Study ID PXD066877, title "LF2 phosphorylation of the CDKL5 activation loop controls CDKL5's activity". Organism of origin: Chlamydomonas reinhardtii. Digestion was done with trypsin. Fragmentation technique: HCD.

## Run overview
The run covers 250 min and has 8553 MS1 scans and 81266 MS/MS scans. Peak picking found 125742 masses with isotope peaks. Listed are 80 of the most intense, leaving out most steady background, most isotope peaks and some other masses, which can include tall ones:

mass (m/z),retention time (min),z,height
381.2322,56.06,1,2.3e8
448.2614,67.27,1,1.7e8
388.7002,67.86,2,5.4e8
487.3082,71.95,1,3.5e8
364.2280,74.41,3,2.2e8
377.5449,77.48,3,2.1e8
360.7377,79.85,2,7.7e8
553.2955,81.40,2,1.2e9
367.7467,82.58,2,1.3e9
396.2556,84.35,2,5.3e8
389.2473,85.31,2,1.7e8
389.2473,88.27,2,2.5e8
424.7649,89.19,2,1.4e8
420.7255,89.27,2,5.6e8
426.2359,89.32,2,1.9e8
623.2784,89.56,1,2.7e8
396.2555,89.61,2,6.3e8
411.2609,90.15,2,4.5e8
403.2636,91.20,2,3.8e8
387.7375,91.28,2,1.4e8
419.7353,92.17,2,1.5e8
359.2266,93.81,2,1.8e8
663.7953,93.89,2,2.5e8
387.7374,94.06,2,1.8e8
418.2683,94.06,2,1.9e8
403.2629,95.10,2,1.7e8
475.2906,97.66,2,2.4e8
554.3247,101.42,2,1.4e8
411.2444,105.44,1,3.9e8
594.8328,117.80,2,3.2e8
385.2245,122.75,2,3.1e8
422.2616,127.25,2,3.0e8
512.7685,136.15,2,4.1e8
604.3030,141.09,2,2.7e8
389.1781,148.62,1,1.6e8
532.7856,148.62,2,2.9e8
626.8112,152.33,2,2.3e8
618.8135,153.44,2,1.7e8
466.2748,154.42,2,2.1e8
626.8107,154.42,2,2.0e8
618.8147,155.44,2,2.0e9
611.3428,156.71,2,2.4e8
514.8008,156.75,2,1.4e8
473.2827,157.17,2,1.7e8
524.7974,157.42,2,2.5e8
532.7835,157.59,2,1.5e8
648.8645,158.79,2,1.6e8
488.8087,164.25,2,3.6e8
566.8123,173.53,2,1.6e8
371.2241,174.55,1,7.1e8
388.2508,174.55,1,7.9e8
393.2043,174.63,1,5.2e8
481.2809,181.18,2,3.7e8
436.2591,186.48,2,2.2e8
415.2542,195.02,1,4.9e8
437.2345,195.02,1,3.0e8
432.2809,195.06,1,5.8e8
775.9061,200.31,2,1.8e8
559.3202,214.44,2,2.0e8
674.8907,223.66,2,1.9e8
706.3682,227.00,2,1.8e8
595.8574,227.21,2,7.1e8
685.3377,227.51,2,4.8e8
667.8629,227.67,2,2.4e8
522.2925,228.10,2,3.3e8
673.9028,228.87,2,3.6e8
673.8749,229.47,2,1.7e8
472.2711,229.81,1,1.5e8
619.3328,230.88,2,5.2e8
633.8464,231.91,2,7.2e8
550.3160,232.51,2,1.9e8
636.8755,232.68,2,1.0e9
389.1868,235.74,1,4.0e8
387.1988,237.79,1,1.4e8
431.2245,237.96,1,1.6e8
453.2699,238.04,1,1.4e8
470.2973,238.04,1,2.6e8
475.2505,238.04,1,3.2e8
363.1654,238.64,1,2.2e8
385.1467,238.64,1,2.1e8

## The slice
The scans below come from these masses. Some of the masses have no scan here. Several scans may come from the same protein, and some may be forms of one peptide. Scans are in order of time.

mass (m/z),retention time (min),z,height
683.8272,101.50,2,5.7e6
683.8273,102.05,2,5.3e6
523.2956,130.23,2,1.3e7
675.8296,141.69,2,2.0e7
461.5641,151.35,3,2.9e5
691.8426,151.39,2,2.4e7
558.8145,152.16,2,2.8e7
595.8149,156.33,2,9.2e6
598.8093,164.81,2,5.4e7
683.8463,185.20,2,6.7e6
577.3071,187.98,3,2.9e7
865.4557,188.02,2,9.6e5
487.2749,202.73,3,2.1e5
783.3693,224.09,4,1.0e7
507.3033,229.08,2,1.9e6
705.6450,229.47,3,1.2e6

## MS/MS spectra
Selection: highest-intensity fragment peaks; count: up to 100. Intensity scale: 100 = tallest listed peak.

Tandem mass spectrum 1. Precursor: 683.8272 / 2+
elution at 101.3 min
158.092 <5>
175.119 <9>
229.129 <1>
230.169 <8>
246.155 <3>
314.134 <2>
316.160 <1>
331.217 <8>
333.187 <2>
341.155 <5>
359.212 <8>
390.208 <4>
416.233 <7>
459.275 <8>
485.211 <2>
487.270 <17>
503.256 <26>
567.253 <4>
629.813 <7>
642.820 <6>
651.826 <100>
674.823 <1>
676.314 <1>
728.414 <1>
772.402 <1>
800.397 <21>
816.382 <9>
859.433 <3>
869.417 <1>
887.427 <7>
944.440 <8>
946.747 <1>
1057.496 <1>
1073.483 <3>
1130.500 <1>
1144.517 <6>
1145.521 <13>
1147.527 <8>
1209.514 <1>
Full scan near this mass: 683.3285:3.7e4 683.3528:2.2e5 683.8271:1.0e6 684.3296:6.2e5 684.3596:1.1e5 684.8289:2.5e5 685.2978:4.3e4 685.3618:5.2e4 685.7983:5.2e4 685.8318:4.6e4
Marked peaks: 175.119 is y1, 246.155 is y2, 333.187 is y3, 567.253 is y5, 359.212 is b1, 416.233 is b2, 487.270 is b3, 800.397 is b6, 887.427 is b7, 158.092 is y1-17, 229.129 is y2-17, 316.160 is y3-17, 503.256 is y5-64, 816.382 is y8-64, 944.440 is y10-64, 869.417 is b7-18, 1057.496 is b9-64, 331.217 is a1, 459.275 is a3, 772.402 is a6, 859.433 is a7, 651.826 is precursor-64^2, 674.823 is precursor-18^2, 314.134 is internal PTD, 230.169 is whole tag
Best match: [+229.1629]-EGAPTDSM[+15.9949]SAR
Reliability: 0.99

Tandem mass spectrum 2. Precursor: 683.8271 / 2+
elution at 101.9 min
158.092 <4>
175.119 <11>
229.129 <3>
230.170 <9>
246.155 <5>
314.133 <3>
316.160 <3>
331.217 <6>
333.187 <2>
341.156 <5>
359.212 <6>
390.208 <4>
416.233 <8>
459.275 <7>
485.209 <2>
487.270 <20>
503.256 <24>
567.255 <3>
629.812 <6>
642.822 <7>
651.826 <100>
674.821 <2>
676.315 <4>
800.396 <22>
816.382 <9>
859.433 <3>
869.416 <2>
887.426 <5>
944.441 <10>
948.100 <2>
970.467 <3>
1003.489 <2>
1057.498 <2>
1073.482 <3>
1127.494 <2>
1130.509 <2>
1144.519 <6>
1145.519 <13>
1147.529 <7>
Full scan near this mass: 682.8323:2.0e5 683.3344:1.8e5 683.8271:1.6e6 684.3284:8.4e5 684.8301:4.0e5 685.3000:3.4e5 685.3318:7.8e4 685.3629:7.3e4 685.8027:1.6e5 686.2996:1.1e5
Same precursor as scan 1. The peaks in common include scan 1's b2, b3, b6, b7, y1, y2, y3 and y5.
Marked peaks: 175.119 is y1, 246.155 is y2, 333.187 is y3, 567.255 is y5, 359.212 is b1, 416.233 is b2, 487.270 is b3, 800.396 is b6, 887.426 is b7, 158.092 is y1-17, 229.129 is y2-17, 316.160 is y3-17, 503.256 is y5-64, 816.382 is y8-64, 944.441 is y10-64, 869.416 is b7-18, 970.467 is b8-64, 1057.498 is b9-64, 331.217 is a1, 459.275 is a3, 859.433 is a7, 651.826 is precursor-64^2, 674.821 is precursor-18^2, 314.133 is internal PTD, 230.170 is whole tag
Best match: [+229.1629]-EGAPTDSM[+15.9949]SAR
Reliability: 0.99

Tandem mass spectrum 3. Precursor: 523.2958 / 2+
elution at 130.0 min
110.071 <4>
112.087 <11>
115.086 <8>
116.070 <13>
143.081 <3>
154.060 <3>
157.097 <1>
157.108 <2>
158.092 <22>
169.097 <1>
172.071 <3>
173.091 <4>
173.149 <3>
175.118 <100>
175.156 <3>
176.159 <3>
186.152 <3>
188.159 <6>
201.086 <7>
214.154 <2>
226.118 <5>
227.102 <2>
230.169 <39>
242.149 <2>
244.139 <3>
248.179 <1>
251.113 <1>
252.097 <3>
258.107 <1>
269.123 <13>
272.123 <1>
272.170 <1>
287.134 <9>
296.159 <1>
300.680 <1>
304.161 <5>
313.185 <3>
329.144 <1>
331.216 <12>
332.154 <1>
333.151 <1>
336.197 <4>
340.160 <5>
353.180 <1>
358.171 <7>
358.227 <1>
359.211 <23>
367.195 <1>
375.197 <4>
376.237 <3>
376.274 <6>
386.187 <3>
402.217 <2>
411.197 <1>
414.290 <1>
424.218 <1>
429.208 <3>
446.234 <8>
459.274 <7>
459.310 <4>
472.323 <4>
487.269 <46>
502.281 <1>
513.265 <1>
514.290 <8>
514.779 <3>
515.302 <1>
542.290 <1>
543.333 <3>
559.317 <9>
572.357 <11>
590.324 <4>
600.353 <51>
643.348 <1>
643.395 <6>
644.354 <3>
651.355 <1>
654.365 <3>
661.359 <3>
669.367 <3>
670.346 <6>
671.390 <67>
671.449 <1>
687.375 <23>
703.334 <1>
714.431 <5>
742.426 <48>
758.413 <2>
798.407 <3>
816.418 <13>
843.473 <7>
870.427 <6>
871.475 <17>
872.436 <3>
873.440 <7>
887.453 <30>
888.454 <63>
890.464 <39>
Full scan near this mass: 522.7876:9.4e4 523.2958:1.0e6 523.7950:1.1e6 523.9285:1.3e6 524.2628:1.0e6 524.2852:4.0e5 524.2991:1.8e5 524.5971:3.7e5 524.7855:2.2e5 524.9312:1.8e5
Marked peaks: 175.118 is y1, 304.161 is y2, 375.197 is y3, 446.234 is y4, 559.317 is y5, 687.375 is y6, 359.211 is b1, 487.269 is b2, 600.353 is b3, 671.390 is b4, 742.426 is b5, 871.475 is b6, 157.108 is y1-18, 158.092 is y1-17, 287.134 is y2-17, 358.171 is y3-17, 429.208 is y4-17, 542.290 is y5-17, 669.367 is y6-18, 670.346 is y6-17, 654.365 is b4-17, 331.216 is a1, 459.274 is a2, 572.357 is a3, 643.395 is a4, 714.431 is a5, 843.473 is a6, 514.290 is precursor-18^2, 514.779 is precursor-17^2, 115.086 is internal AA-28, 143.081 is internal AA, 173.091 is internal AE-28, 201.086 is internal AE, 214.154 is internal QL-28, 242.149 is internal QL, 272.123 is internal AAE, 313.185 is internal QLA, 112.087 is R-17 immonium, 230.169 is whole tag
Best match: [+229.1629]-EQLAAER
Reliability: 0.99

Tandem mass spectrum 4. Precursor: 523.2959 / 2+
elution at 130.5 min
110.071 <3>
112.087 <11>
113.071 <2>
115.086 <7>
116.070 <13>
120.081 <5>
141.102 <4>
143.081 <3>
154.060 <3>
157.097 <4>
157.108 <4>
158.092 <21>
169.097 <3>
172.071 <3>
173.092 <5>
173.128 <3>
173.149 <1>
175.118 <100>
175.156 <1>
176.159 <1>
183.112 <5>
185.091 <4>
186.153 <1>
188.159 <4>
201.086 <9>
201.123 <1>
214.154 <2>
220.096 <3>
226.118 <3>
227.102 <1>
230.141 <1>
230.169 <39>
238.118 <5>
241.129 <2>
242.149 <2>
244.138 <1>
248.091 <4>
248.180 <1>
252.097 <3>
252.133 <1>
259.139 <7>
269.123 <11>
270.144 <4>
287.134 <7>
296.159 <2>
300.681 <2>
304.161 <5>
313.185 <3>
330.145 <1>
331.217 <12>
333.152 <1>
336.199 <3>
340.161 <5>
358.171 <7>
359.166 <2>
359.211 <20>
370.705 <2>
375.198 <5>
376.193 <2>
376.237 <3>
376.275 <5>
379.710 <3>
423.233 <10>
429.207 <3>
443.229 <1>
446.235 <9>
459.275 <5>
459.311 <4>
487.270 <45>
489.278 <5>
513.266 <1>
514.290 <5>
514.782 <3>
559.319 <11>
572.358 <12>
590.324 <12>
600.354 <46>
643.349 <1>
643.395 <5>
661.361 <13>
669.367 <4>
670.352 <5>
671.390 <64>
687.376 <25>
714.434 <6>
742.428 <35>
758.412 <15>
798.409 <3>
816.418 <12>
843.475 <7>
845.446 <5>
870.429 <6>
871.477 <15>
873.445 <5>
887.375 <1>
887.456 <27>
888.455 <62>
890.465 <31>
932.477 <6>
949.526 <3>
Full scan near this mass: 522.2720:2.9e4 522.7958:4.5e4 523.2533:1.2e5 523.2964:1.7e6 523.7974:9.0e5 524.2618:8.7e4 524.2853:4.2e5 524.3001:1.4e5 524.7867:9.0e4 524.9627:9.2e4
Same precursor as scan 3. The peaks in common include scan 3's b5, b6, y1, y2, y3, y4, y5 and y6.
Marked peaks: 175.118 is y1, 304.161 is y2, 375.198 is y3, 446.235 is y4, 559.319 is y5, 687.376 is y6, 359.211 is b1, 487.270 is b2, 600.354 is b3, 671.390 is b4, 742.428 is b5, 871.477 is b6, 157.108 is y1-18, 158.092 is y1-17, 287.134 is y2-17, 358.171 is y3-17, 429.207 is y4-17, 669.367 is y6-18, 670.352 is y6-17, 331.217 is a1, 459.275 is a2, 572.358 is a3, 643.395 is a4, 714.434 is a5, 843.475 is a6, 514.290 is precursor-18^2, 514.782 is precursor-17^2, 115.086 is internal AA-28, 143.081 is internal AA, 173.092 is internal AE-28, 201.086 is internal AE, 214.154 is internal QL-28, 242.149 is internal QL, 313.185 is internal QLA, 112.087 is R-17 immonium, 230.169 is whole tag
Best match: [+229.1629]-EQLAAER
Reliability: 0.99

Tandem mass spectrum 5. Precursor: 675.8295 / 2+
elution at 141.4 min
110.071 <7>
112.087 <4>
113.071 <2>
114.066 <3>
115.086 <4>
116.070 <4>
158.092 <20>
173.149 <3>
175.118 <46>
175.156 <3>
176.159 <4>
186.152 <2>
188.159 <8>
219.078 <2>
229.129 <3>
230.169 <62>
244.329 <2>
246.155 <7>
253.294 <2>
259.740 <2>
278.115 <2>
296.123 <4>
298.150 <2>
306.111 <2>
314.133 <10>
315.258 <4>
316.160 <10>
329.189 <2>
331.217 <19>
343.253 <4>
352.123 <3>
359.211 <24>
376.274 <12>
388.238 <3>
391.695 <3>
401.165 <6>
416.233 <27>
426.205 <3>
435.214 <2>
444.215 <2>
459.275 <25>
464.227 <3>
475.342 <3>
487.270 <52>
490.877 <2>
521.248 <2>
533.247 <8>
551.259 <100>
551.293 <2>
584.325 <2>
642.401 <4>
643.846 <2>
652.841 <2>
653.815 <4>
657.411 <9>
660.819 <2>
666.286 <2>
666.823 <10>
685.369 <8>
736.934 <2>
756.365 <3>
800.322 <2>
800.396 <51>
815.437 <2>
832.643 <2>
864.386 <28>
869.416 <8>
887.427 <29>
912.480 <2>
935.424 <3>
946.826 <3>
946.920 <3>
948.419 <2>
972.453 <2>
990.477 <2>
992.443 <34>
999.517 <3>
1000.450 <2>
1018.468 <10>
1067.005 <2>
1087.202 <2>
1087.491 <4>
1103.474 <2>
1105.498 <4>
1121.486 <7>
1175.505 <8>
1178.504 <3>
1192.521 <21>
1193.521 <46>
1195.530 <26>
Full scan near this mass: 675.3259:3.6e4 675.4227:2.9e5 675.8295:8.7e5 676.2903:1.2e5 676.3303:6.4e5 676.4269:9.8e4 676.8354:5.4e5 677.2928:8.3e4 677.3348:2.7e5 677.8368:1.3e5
Relative to scan 2, this peptide measures about 16.00 Da lighter. Recurring here: that scan's b1, b2, b3, b6, b7, y1 and y2. Shifted by that mass: that scan's y5 to 551.259.
Marked peaks: 175.118 is y1, 246.155 is y2, 464.227 is y4, 551.259 is y5, 666.286 is y6, 864.386 is y8, 935.424 is y9, 992.443 is y10, 359.211 is b1, 416.233 is b2, 487.270 is b3, 584.325 is b4, 685.369 is b5, 800.396 is b6, 887.427 is b7, 1018.468 is b8, 1105.498 is b9, 158.092 is y1-17, 229.129 is y2-17, 316.160 is y3-17, 533.247 is y5-18, 869.416 is b7-18, 1000.450 is b8-18, 1087.491 is b9-18, 331.217 is a1, 388.238 is a2, 459.275 is a3, 990.477 is a8, 666.823 is precursor-18^2, 219.078 is internal SM, 296.123 is internal PTD-18, 306.111 is internal SMS, 314.133 is internal PTD, 401.165 is internal PTDS, 112.087 is R-17 immonium, 230.169 is whole tag
Best match: [+229.1629]-EGAPTDSMSAR
Reliability: 0.99

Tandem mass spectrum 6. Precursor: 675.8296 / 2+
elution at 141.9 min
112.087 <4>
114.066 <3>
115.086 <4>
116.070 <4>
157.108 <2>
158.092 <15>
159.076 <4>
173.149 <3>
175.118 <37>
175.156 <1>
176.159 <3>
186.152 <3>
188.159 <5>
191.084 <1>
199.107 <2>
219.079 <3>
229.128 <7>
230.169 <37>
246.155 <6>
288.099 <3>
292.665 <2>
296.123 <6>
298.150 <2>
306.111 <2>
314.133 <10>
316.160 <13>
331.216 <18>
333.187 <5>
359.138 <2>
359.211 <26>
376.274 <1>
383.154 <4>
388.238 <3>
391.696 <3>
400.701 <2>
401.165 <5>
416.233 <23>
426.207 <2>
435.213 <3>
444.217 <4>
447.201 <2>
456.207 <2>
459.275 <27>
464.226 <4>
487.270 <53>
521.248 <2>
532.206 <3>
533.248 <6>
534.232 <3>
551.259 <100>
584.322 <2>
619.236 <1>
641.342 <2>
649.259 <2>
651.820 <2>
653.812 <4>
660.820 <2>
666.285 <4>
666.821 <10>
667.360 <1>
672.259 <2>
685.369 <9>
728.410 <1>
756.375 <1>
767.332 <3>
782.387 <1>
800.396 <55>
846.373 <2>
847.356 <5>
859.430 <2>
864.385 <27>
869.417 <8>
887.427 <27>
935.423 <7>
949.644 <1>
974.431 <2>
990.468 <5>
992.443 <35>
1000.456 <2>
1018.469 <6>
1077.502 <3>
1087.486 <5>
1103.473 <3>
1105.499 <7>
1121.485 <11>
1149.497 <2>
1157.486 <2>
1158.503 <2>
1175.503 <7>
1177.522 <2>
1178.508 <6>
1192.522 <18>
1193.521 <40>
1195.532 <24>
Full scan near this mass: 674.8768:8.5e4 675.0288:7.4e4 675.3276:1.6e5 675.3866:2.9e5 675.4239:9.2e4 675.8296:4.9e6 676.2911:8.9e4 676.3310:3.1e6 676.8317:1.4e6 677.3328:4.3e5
Same precursor as scan 5. The peaks in common include that scan's y1, y2, y4, y5, y6, y8, y9 and y10.
Marked peaks: 175.118 is y1, 246.155 is y2, 333.187 is y3, 464.226 is y4, 551.259 is y5, 666.285 is y6, 767.332 is y7, 864.385 is y8, 935.423 is y9, 992.443 is y10, 359.211 is b1, 416.233 is b2, 487.270 is b3, 584.322 is b4, 685.369 is b5, 800.396 is b6, 887.427 is b7, 1018.469 is b8, 1105.499 is b9, 157.108 is y1-18, 158.092 is y1-17, 229.128 is y2-17, 316.160 is y3-17, 447.201 is y4-17, 533.248 is y5-18, 534.232 is y5-17, 649.259 is y6-17, 846.373 is y8-18, 847.356 is y8-17, 974.431 is y10-18, 667.360 is b5-18, 782.387 is b6-18, 869.417 is b7-18, 1000.456 is b8-18, 1087.486 is b9-18, 331.216 is a1, 388.238 is a2, 459.275 is a3, 859.430 is a7, 990.468 is a8, 1077.502 is a9, 666.821 is precursor-18^2, 159.076 is internal SA, 191.084 is internal SM-28, 199.107 is internal PT, 219.079 is internal SM, 288.099 is internal SMS-18, 296.123 is internal PTD-18, 306.111 is internal SMS, 314.133 is internal PTD, 401.165 is internal PTDS, 532.206 is internal PTDSM, 619.236 is internal PTDSMS, 112.087 is R-17 immonium, 230.169 is whole tag
Best match: [+229.1629]-EGAPTDSMSAR
Reliability: 0.99

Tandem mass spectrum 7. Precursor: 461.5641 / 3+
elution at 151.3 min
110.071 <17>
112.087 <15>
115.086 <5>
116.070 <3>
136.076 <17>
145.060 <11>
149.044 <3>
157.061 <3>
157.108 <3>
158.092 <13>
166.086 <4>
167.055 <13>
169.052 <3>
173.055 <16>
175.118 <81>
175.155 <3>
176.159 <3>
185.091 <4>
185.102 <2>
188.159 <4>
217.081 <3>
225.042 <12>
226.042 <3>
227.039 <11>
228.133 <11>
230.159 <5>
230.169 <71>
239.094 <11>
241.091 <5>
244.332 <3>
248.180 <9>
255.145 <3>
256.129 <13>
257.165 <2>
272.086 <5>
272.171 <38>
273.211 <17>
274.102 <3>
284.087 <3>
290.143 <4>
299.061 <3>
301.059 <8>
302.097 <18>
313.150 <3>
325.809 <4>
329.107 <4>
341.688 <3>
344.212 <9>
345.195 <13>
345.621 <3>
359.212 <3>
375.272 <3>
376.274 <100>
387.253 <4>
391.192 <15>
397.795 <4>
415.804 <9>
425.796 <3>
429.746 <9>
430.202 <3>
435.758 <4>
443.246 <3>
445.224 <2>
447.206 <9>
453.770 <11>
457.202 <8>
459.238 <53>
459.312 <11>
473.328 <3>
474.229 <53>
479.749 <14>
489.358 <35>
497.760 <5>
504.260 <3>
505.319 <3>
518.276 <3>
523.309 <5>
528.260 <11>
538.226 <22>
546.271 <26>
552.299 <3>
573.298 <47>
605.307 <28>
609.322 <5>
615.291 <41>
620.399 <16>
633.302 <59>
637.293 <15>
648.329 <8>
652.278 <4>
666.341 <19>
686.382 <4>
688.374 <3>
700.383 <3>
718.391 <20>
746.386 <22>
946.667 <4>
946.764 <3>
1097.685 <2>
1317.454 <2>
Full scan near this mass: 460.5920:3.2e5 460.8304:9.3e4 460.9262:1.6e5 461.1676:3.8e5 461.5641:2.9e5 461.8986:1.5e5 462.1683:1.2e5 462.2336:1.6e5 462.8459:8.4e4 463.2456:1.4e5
Marked peaks: 175.118 is y1, 290.143 is y2, 391.192 is y3, 538.226 is y4, 637.293 is y5, 344.212 is b2, 459.238 is b3, 546.271 is b4, 633.302 is b5, 746.386 is b6, 157.108 is y1-18, 158.092 is y1-17, 474.229 is y4-64, 573.298 is y5-64, 686.382 is y6-64, 528.260 is b4-18, 615.291 is b5-18, 518.276 is a4, 605.307 is a5, 718.391 is a6, 112.087 is R-17 immonium, 230.169 is whole tag
Best match: [+229.1629]-GGDSSLVM[+15.9949]TDR
Reliability: 0.99

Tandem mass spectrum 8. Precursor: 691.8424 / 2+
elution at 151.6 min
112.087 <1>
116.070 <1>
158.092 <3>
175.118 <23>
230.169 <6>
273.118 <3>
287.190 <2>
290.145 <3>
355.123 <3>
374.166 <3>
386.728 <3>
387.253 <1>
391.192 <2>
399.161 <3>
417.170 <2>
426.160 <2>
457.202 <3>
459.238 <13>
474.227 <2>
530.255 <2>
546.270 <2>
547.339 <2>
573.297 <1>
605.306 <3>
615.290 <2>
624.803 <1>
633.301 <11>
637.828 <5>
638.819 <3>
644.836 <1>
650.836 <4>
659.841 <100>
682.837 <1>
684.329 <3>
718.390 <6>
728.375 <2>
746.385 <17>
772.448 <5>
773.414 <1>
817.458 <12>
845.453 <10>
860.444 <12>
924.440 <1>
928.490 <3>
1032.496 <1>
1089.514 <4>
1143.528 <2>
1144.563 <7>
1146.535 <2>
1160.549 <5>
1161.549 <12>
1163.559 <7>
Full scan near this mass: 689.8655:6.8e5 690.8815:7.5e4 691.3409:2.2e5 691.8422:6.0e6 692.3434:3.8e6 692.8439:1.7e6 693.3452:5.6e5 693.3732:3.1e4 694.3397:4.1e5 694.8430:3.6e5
The same neutral mass as scan 7, at another charge and at about the same time. The peaks in common include scan 7's b3, b4, b5, b6, y1, y2 and y3.
Marked peaks: 175.118 is y1, 290.145 is y2, 391.192 is y3, 924.440 is y8, 287.190 is b1, 459.238 is b3, 546.270 is b4, 633.301 is b5, 746.385 is b6, 845.453 is b7, 158.092 is y1-17, 273.118 is y2-17, 374.166 is y3-17, 474.227 is y4-64, 573.297 is y5-64, 773.414 is y7-64, 860.444 is y8-64, 1032.496 is y10-64, 615.290 is b5-18, 728.375 is b6-18, 928.490 is b8-64, 1144.563 is b10-64, 605.306 is a5, 718.390 is a6, 817.458 is a7, 659.841 is precursor-64^2, 682.837 is precursor-18^2, 112.087 is R-17 immonium, 230.169 is whole tag
Best match: [+229.1629]-GGDSSLVM[+15.9949]TDR
Reliability: 0.99

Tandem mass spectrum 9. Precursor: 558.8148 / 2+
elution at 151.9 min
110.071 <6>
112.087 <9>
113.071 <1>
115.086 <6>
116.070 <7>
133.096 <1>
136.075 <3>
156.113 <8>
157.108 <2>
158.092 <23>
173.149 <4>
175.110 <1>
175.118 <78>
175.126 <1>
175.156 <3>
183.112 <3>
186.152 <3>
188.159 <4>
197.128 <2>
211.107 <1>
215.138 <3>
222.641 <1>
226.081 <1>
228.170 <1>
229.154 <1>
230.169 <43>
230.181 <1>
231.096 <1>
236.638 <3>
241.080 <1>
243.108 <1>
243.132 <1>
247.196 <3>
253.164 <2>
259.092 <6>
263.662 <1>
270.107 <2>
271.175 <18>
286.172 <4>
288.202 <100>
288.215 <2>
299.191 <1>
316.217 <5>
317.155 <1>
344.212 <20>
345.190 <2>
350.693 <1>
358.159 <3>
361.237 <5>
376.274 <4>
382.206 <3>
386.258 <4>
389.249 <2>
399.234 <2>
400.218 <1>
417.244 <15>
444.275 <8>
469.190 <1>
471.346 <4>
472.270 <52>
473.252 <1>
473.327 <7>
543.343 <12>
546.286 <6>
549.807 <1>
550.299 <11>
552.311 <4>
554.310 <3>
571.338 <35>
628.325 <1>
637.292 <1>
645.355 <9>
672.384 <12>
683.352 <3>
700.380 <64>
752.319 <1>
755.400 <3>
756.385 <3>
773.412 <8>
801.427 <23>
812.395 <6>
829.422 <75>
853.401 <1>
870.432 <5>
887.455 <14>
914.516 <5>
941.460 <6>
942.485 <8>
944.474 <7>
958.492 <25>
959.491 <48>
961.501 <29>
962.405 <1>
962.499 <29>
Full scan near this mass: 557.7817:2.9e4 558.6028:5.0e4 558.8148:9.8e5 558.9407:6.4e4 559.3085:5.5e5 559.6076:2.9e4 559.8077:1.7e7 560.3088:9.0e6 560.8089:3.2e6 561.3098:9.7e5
Marked peaks: 175.118 is y1, 288.202 is y2, 417.244 is y3, 546.286 is y4, 645.355 is y5, 773.412 is y6, 344.212 is b1, 472.270 is b2, 571.338 is b3, 700.380 is b4, 829.422 is b5, 157.108 is y1-18, 158.092 is y1-17, 271.175 is y2-17, 399.234 is y3-18, 400.218 is y3-17, 628.325 is y5-17, 755.400 is y6-18, 756.385 is y6-17, 554.310 is b3-17, 683.352 is b4-17, 812.395 is b5-17, 316.217 is a1, 444.275 is a2, 543.343 is a3, 672.384 is a4, 801.427 is a5, 549.807 is precursor-18^2, 550.299 is precursor-17^2, 215.138 is internal EL-28, 231.096 is internal EE-28, 241.080 is internal EE-18, 243.132 is internal EL, 259.092 is internal EE, 358.159 is internal VEE, 112.087 is R-17 immonium, 230.169 is whole tag
Best match: [+229.1629]-NQVEELR
Reliability: 0.99

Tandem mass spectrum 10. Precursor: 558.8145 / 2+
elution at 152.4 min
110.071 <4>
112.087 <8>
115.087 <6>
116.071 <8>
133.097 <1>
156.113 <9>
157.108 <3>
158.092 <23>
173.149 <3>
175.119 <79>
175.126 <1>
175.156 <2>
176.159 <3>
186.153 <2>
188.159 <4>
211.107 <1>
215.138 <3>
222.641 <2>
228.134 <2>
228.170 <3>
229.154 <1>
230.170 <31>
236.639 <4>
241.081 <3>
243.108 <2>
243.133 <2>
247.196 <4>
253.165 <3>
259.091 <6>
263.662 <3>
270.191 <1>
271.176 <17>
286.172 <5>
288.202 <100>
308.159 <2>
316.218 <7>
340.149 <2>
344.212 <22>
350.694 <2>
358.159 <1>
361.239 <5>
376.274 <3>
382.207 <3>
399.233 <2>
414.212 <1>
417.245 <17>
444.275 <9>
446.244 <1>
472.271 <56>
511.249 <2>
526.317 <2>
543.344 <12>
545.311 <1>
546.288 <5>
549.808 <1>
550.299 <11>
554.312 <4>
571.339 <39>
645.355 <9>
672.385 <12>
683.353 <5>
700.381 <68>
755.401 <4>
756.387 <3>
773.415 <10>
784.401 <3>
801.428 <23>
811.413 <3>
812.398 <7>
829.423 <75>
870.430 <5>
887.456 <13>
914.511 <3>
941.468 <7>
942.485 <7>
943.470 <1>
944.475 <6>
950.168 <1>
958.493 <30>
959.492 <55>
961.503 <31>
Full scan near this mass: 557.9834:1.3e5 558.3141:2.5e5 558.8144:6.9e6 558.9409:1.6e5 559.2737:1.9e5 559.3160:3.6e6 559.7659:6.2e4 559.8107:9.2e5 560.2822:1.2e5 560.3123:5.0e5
The same precursor as scan 9. Recurring here: that scan's b4, b5, y1, y2, y3, y4, y5 and y6.
Marked peaks: 175.119 is y1, 288.202 is y2, 417.245 is y3, 546.288 is y4, 645.355 is y5, 773.415 is y6, 344.212 is b1, 472.271 is b2, 571.339 is b3, 700.381 is b4, 829.423 is b5, 157.108 is y1-18, 158.092 is y1-17, 270.191 is y2-18, 271.176 is y2-17, 399.233 is y3-18, 755.401 is y6-18, 756.387 is y6-17, 554.312 is b3-17, 683.353 is b4-17, 811.413 is b5-18, 812.398 is b5-17, 316.218 is a1, 444.275 is a2, 543.344 is a3, 672.385 is a4, 801.428 is a5, 549.808 is precursor-18^2, 550.299 is precursor-17^2, 215.138 is internal EL-28, 228.134 is internal QV, 241.081 is internal EE-18, 243.133 is internal EL, 259.091 is internal EE, 340.149 is internal VEE-18, 358.159 is internal VEE, 112.087 is R-17 immonium, 230.170 is whole tag
Best match: [+229.1629]-NQVEELR
Reliability: 0.99

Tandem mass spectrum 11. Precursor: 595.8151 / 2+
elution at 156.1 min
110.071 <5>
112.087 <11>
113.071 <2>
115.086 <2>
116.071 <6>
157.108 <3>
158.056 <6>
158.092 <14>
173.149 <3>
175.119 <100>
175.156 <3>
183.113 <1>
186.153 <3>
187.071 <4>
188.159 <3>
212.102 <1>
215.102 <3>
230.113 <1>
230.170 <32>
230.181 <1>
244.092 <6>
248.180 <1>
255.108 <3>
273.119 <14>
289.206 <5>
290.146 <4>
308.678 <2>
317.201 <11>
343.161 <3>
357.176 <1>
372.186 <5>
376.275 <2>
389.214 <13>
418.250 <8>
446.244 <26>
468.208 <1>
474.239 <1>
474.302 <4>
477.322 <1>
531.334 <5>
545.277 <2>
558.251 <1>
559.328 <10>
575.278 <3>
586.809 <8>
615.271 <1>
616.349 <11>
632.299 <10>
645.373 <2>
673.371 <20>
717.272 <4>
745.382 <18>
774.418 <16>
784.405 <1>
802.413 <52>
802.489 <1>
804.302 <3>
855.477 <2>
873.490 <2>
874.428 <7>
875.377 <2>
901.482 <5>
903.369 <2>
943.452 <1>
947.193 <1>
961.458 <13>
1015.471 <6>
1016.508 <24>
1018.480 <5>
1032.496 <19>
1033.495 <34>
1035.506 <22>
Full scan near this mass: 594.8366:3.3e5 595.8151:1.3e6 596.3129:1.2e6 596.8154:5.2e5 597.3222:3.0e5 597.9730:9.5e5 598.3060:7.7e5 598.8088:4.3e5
Marked peaks: 175.119 is y1, 290.146 is y2, 389.214 is y3, 575.278 is y5, 632.299 is y6, 745.382 is y7, 874.428 is y8, 317.201 is b1, 446.244 is b2, 559.328 is b3, 616.349 is b4, 673.371 is b5, 802.413 is b6, 901.482 is b7, 1016.508 is b8, 157.108 is y1-18, 158.092 is y1-17, 273.119 is y2-17, 372.186 is y3-17, 558.251 is y5-17, 615.271 is y6-17, 784.405 is b6-18, 289.206 is a1, 418.250 is a2, 531.334 is a3, 645.373 is a5, 774.418 is a6, 873.490 is a7, 586.809 is precursor-18^2, 187.071 is internal GE, 215.102 is internal VD, 244.092 is internal GGE, 343.161 is internal GGEV, 357.176 is internal ELGG, 112.087 is R-17 immonium, 230.170 is whole tag
Best match: [+229.1629]-SELGGEVDR
Reliability: 0.99

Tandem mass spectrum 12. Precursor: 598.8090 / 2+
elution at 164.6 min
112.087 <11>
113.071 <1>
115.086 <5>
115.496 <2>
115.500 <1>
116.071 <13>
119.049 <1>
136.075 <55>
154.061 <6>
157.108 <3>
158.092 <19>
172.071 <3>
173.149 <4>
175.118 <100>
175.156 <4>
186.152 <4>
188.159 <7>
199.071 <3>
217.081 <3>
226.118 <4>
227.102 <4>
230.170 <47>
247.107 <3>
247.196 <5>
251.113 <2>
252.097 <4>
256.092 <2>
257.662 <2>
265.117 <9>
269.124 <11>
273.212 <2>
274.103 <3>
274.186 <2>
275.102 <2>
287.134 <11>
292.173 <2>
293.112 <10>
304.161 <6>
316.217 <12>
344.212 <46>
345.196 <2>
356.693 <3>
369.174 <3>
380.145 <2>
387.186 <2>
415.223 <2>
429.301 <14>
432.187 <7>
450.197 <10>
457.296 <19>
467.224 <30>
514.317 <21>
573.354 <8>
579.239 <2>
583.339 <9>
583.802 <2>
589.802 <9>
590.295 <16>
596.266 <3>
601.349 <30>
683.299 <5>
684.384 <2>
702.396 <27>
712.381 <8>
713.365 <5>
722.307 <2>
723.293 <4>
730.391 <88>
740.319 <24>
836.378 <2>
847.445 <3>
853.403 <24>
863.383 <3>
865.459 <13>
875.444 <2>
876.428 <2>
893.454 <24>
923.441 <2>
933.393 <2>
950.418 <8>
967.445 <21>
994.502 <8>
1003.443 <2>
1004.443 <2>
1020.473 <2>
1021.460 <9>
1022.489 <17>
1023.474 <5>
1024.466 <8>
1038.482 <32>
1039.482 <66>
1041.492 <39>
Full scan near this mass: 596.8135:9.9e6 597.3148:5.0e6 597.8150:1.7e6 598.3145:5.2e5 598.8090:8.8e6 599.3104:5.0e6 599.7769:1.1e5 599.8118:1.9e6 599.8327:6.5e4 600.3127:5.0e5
Marked peaks: 175.118 is y1, 304.161 is y2, 467.224 is y3, 596.266 is y4, 683.299 is y5, 740.319 is y6, 853.403 is y7, 344.212 is b1, 457.296 is b2, 514.317 is b3, 601.349 is b4, 730.391 is b5, 893.454 is b6, 1022.489 is b7, 157.108 is y1-18, 158.092 is y1-17, 287.134 is y2-17, 450.197 is y3-17, 579.239 is y4-17, 722.307 is y6-18, 723.293 is y6-17, 836.378 is y7-17, 583.339 is b4-18, 712.381 is b5-18, 713.365 is b5-17, 875.444 is b6-18, 876.428 is b6-17, 316.217 is a1, 429.301 is a2, 573.354 is a4, 702.396 is a5, 865.459 is a6, 994.502 is a7, 589.802 is precursor-18^2, 590.295 is precursor-17^2, 199.071 is internal SE-18, 217.081 is internal SE, 256.092 is internal GSE-18, 265.117 is internal EY-28, 274.103 is internal GSE, 275.102 is internal EY-18, 293.112 is internal EY, 380.145 is internal SEY, 387.186 is internal LGSE, 112.087 is R-17 immonium, 136.075 is Y immonium, 230.170 is whole tag
Best match: [+229.1629]-NLGSEYER
Reliability: 0.99

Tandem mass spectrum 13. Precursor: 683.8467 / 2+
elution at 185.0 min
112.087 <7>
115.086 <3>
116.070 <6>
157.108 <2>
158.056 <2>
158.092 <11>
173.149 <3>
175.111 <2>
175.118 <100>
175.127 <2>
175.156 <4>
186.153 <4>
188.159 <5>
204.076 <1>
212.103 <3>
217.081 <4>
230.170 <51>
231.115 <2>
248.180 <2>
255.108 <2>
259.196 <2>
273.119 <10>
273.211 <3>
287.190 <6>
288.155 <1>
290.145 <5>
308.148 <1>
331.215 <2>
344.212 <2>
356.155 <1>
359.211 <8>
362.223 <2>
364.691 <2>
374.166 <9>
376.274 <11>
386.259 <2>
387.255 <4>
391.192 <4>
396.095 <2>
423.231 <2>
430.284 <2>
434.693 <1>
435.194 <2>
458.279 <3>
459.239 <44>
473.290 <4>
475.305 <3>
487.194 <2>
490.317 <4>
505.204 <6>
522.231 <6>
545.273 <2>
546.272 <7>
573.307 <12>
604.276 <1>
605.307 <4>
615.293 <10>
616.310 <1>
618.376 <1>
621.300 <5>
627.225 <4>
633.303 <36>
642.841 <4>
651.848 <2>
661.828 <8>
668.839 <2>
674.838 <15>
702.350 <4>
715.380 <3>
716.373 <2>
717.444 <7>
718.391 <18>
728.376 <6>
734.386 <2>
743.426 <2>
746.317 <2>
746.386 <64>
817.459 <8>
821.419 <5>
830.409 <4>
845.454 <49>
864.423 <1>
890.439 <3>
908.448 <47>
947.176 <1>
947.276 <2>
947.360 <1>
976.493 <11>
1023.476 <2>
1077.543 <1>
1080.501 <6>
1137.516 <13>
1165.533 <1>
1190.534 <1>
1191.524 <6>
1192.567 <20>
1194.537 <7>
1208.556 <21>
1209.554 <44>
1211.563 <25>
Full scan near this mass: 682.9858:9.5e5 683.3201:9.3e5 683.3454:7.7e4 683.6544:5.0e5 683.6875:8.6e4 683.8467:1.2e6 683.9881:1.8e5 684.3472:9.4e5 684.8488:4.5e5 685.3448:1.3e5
Against scan 8, the neutral mass is about 15.99 Da lighter. Shared peaks include scan 8's b3, b4, b5, b6, b7, y1, y2 and y3. Shifted by that mass: that scan's y8 to 908.448.
Marked peaks: 175.118 is y1, 290.145 is y2, 391.192 is y3, 522.231 is y4, 621.300 is y5, 734.386 is y6, 821.419 is y7, 908.448 is y8, 1023.476 is y9, 1080.501 is y10, 287.190 is b1, 344.212 is b2, 459.239 is b3, 546.272 is b4, 633.303 is b5, 746.386 is b6, 845.454 is b7, 976.493 is b8, 1077.543 is b9, 1192.567 is b10, 157.108 is y1-18, 158.092 is y1-17, 273.119 is y2-17, 374.166 is y3-17, 505.204 is y4-17, 604.276 is y5-17, 716.373 is y6-18, 890.439 is y8-18, 615.293 is b5-18, 728.376 is b6-18, 259.196 is a1, 605.307 is a5, 718.391 is a6, 817.459 is a7, 674.838 is precursor-18^2, 217.081 is internal TD, 231.115 is internal VM, 288.155 is internal SSL, 112.087 is R-17 immonium, 230.170 is whole tag
Best match: [+229.1629]-GGDSSLVMTDR
Reliability: 0.99

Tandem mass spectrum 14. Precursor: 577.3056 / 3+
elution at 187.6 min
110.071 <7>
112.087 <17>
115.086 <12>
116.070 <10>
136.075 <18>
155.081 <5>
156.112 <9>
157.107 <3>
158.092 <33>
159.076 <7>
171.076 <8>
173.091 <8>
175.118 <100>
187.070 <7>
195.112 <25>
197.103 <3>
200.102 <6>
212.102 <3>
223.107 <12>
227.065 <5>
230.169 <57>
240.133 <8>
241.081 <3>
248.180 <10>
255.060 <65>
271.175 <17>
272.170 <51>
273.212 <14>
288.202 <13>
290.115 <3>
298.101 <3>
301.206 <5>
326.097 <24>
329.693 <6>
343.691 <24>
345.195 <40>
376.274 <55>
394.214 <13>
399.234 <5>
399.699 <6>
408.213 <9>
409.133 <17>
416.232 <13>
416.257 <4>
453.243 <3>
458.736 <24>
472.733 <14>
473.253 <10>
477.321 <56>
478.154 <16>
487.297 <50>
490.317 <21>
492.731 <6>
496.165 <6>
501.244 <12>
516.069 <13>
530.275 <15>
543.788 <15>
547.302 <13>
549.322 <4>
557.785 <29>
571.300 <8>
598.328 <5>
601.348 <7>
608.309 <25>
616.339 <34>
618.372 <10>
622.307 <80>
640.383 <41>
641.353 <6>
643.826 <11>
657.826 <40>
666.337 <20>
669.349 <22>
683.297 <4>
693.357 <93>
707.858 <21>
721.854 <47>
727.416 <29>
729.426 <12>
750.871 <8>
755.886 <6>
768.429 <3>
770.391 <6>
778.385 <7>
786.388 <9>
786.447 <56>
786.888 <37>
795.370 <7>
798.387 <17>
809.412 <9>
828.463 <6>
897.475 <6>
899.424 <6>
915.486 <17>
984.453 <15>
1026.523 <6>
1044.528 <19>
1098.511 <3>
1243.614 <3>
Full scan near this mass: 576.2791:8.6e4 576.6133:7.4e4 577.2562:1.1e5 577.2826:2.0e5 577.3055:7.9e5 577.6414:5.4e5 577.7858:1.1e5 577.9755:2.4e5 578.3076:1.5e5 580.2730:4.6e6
Marked peaks: 175.118 is y1, 288.202 is y2, 416.257 is y3, 487.297 is y4, 616.339 is y5, 729.426 is y6, 786.447 is y7, 915.486 is y8, 1044.528 is y9, 693.357 is y13^2, 345.195 is b1, 416.232 is b2, 473.253 is b3, 530.275 is b4, 343.691 is b5^2, 408.213 is b6^2, 472.733 is b7^2, 501.244 is b8^2, 557.785 is b9^2, 1243.614 is b10, 622.307 is b10^2, 657.826 is b11^2, 721.854 is b12^2, 157.107 is y1-18, 158.092 is y1-17, 271.175 is y2-17, 399.234 is y3-17, 598.328 is y5-18, 768.429 is y7-18, 897.475 is y8-18, 1026.523 is y9-18, 669.349 is b5-17, 798.387 is b6-17, 399.699 is b6-17^2, 984.453 is b8-17, 492.731 is b8-17^2, 571.300 is precursor-18^3, 159.076 is internal EG-28, 187.070 is internal EG, 200.102 is internal AQ, 112.087 is R-17 immonium, 230.169 is whole tag
Best match: [+229.1629]-DAGGREEGLEAQLR
Reliability: 0.99

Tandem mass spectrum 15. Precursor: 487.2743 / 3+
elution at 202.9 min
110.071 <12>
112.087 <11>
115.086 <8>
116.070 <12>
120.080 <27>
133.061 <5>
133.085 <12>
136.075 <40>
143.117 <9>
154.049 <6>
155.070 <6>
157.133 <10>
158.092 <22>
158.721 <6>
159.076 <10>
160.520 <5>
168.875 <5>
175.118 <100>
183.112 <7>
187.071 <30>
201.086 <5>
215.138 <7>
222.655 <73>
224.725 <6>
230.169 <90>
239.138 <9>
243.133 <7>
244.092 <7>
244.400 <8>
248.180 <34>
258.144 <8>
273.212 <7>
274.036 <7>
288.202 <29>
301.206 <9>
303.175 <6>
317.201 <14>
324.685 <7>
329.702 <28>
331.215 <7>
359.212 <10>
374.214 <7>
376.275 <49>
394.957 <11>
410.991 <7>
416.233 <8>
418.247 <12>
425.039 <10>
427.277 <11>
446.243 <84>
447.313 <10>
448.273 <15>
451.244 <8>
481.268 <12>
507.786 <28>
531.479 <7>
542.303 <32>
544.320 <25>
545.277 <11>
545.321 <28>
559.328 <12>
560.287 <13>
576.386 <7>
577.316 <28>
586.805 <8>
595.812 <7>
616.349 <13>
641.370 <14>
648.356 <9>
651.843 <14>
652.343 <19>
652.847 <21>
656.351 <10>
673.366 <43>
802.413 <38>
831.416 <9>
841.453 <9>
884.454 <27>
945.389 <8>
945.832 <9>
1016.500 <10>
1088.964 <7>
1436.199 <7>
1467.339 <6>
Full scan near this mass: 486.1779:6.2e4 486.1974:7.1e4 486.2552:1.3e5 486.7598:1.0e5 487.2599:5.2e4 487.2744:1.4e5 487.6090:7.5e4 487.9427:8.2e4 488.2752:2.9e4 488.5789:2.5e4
Against scan 11, the neutral mass is about 269.19 Da heavier. The peaks in common include that scan's b1, b2, b3, b4, b5, b6, b8 and y1.
Marked peaks: 175.118 is y1, 288.202 is y2, 222.655 is y3^2, 329.702 is y5^2, 451.244 is y8^2, 507.786 is y9^2, 317.201 is b1, 446.243 is b2, 559.328 is b3, 616.349 is b4, 673.366 is b5, 802.413 is b6, 1016.500 is b8, 586.805 is b9^2, 158.092 is y1-17, 427.277 is y3-17, 542.303 is y4-17, 641.370 is y5-17, 884.454 is y8-17, 418.247 is a2, 481.268 is precursor-18^3, 159.076 is internal GE-28, 187.071 is internal GE, 215.138 is internal EL-28, 243.133 is internal EL, 244.092 is internal GGE, 112.087 is R-17 immonium, 230.169 is whole tag
Best match: [+229.1629]-SELGGEVDRLR
Reliability: 0.99

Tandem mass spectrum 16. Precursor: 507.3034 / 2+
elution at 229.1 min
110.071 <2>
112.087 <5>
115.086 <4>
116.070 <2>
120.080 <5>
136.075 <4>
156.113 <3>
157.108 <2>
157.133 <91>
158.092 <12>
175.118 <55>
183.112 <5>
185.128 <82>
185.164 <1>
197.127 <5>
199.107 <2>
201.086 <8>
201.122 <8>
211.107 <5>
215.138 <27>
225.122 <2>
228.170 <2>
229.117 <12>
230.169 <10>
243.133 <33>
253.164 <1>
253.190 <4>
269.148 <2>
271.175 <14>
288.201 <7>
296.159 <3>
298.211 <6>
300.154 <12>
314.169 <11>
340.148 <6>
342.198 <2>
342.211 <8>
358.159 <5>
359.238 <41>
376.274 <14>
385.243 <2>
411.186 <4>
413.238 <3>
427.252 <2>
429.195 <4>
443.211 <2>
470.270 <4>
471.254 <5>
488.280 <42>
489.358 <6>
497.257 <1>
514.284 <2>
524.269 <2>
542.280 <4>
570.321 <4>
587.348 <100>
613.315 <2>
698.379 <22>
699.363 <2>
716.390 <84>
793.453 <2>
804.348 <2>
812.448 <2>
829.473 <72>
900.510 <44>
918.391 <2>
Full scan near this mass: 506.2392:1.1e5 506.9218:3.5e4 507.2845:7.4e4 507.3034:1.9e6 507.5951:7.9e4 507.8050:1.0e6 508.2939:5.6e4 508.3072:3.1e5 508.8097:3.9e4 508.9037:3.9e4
Marked peaks: 175.118 is y1, 288.201 is y2, 359.238 is y3, 488.280 is y4, 587.348 is y5, 716.390 is y6, 829.473 is y7, 900.510 is y8, 185.128 is b2, 298.211 is b3, 427.252 is b4, 157.108 is y1-18, 158.092 is y1-17, 271.175 is y2-17, 342.211 is y3-17, 470.270 is y4-18, 471.254 is y4-17, 570.321 is y5-17, 698.379 is y6-18, 699.363 is y6-17, 812.448 is y7-17, 157.133 is a2, 201.086 is internal EA, 201.122 is internal EV-28, 211.107 is internal EV-18, 215.138 is internal LE-28, 225.122 is internal LE-18, 229.117 is internal EV, 243.133 is internal LE, 296.159 is internal ALE-18, 300.154 is internal VEA, 314.169 is internal ALE, 340.148 is internal EVE-18, 342.198 is internal LEV, 358.159 is internal EVE, 413.238 is internal ALEV, 429.195 is internal EVEA, 112.087 is R-17 immonium
Best match: LALEVEALR
Reliability: 0.99

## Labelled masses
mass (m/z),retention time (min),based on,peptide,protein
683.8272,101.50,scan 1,[+229.1629]-EGAPTDSM[+15.9949]SAR,Flagellar associated protein (A0A2K3DS96)
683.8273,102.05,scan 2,[+229.1629]-EGAPTDSM[+15.9949]SAR,Flagellar associated protein (A0A2K3DS96)
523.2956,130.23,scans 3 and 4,[+229.1629]-EQLAAER,Flagellar associated protein (A0A2K3DS96)
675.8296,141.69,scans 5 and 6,[+229.1629]-EGAPTDSMSAR,Flagellar associated protein (A0A2K3DS96)
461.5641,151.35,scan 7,[+229.1629]-GGDSSLVM[+15.9949]TDR,Flagellar associated protein (A0A2K3DS96)
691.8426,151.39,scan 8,[+229.1629]-GGDSSLVM[+15.9949]TDR,Flagellar associated protein (A0A2K3DS96)
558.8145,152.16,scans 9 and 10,[+229.1629]-NQVEELR,Flagellar associated protein (A0A2K3DS96)
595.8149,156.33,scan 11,[+229.1629]-SELGGEVDR,Flagellar associated protein (A0A2K3DS96)
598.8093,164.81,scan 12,[+229.1629]-NLGSEYER,Flagellar associated protein (A0A2K3DS96)
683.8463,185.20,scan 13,[+229.1629]-GGDSSLVMTDR,Flagellar associated protein (A0A2K3DS96)
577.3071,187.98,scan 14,[+229.1629]-DAGGREEGLEAQLR,Flagellar associated protein (A0A2K3DS96)
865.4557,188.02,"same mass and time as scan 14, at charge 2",[+229.1629]-DAGGREEGLEAQLR,Flagellar associated protein (A0A2K3DS96)
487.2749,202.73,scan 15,[+229.1629]-SELGGEVDRLR,Flagellar associated protein (A0A2K3DS96)
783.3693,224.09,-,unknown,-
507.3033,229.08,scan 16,LALEVEALR,Flagellar associated protein (A0A2K3DS96)
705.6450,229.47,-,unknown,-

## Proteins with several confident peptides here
- Scans 1, 2, 3, 4, 5, 6, 7, 8, 9, 10, 11, 12, 13, 14, 15 and 16: 9 peptides of Flagellar associated protein (CHLRE_05g245701v5, A0A2K3DS96). These scans cover residues 429-439, 623-642, 675-681, 693-700, 713-730 and 739-752 of its 1326 residues.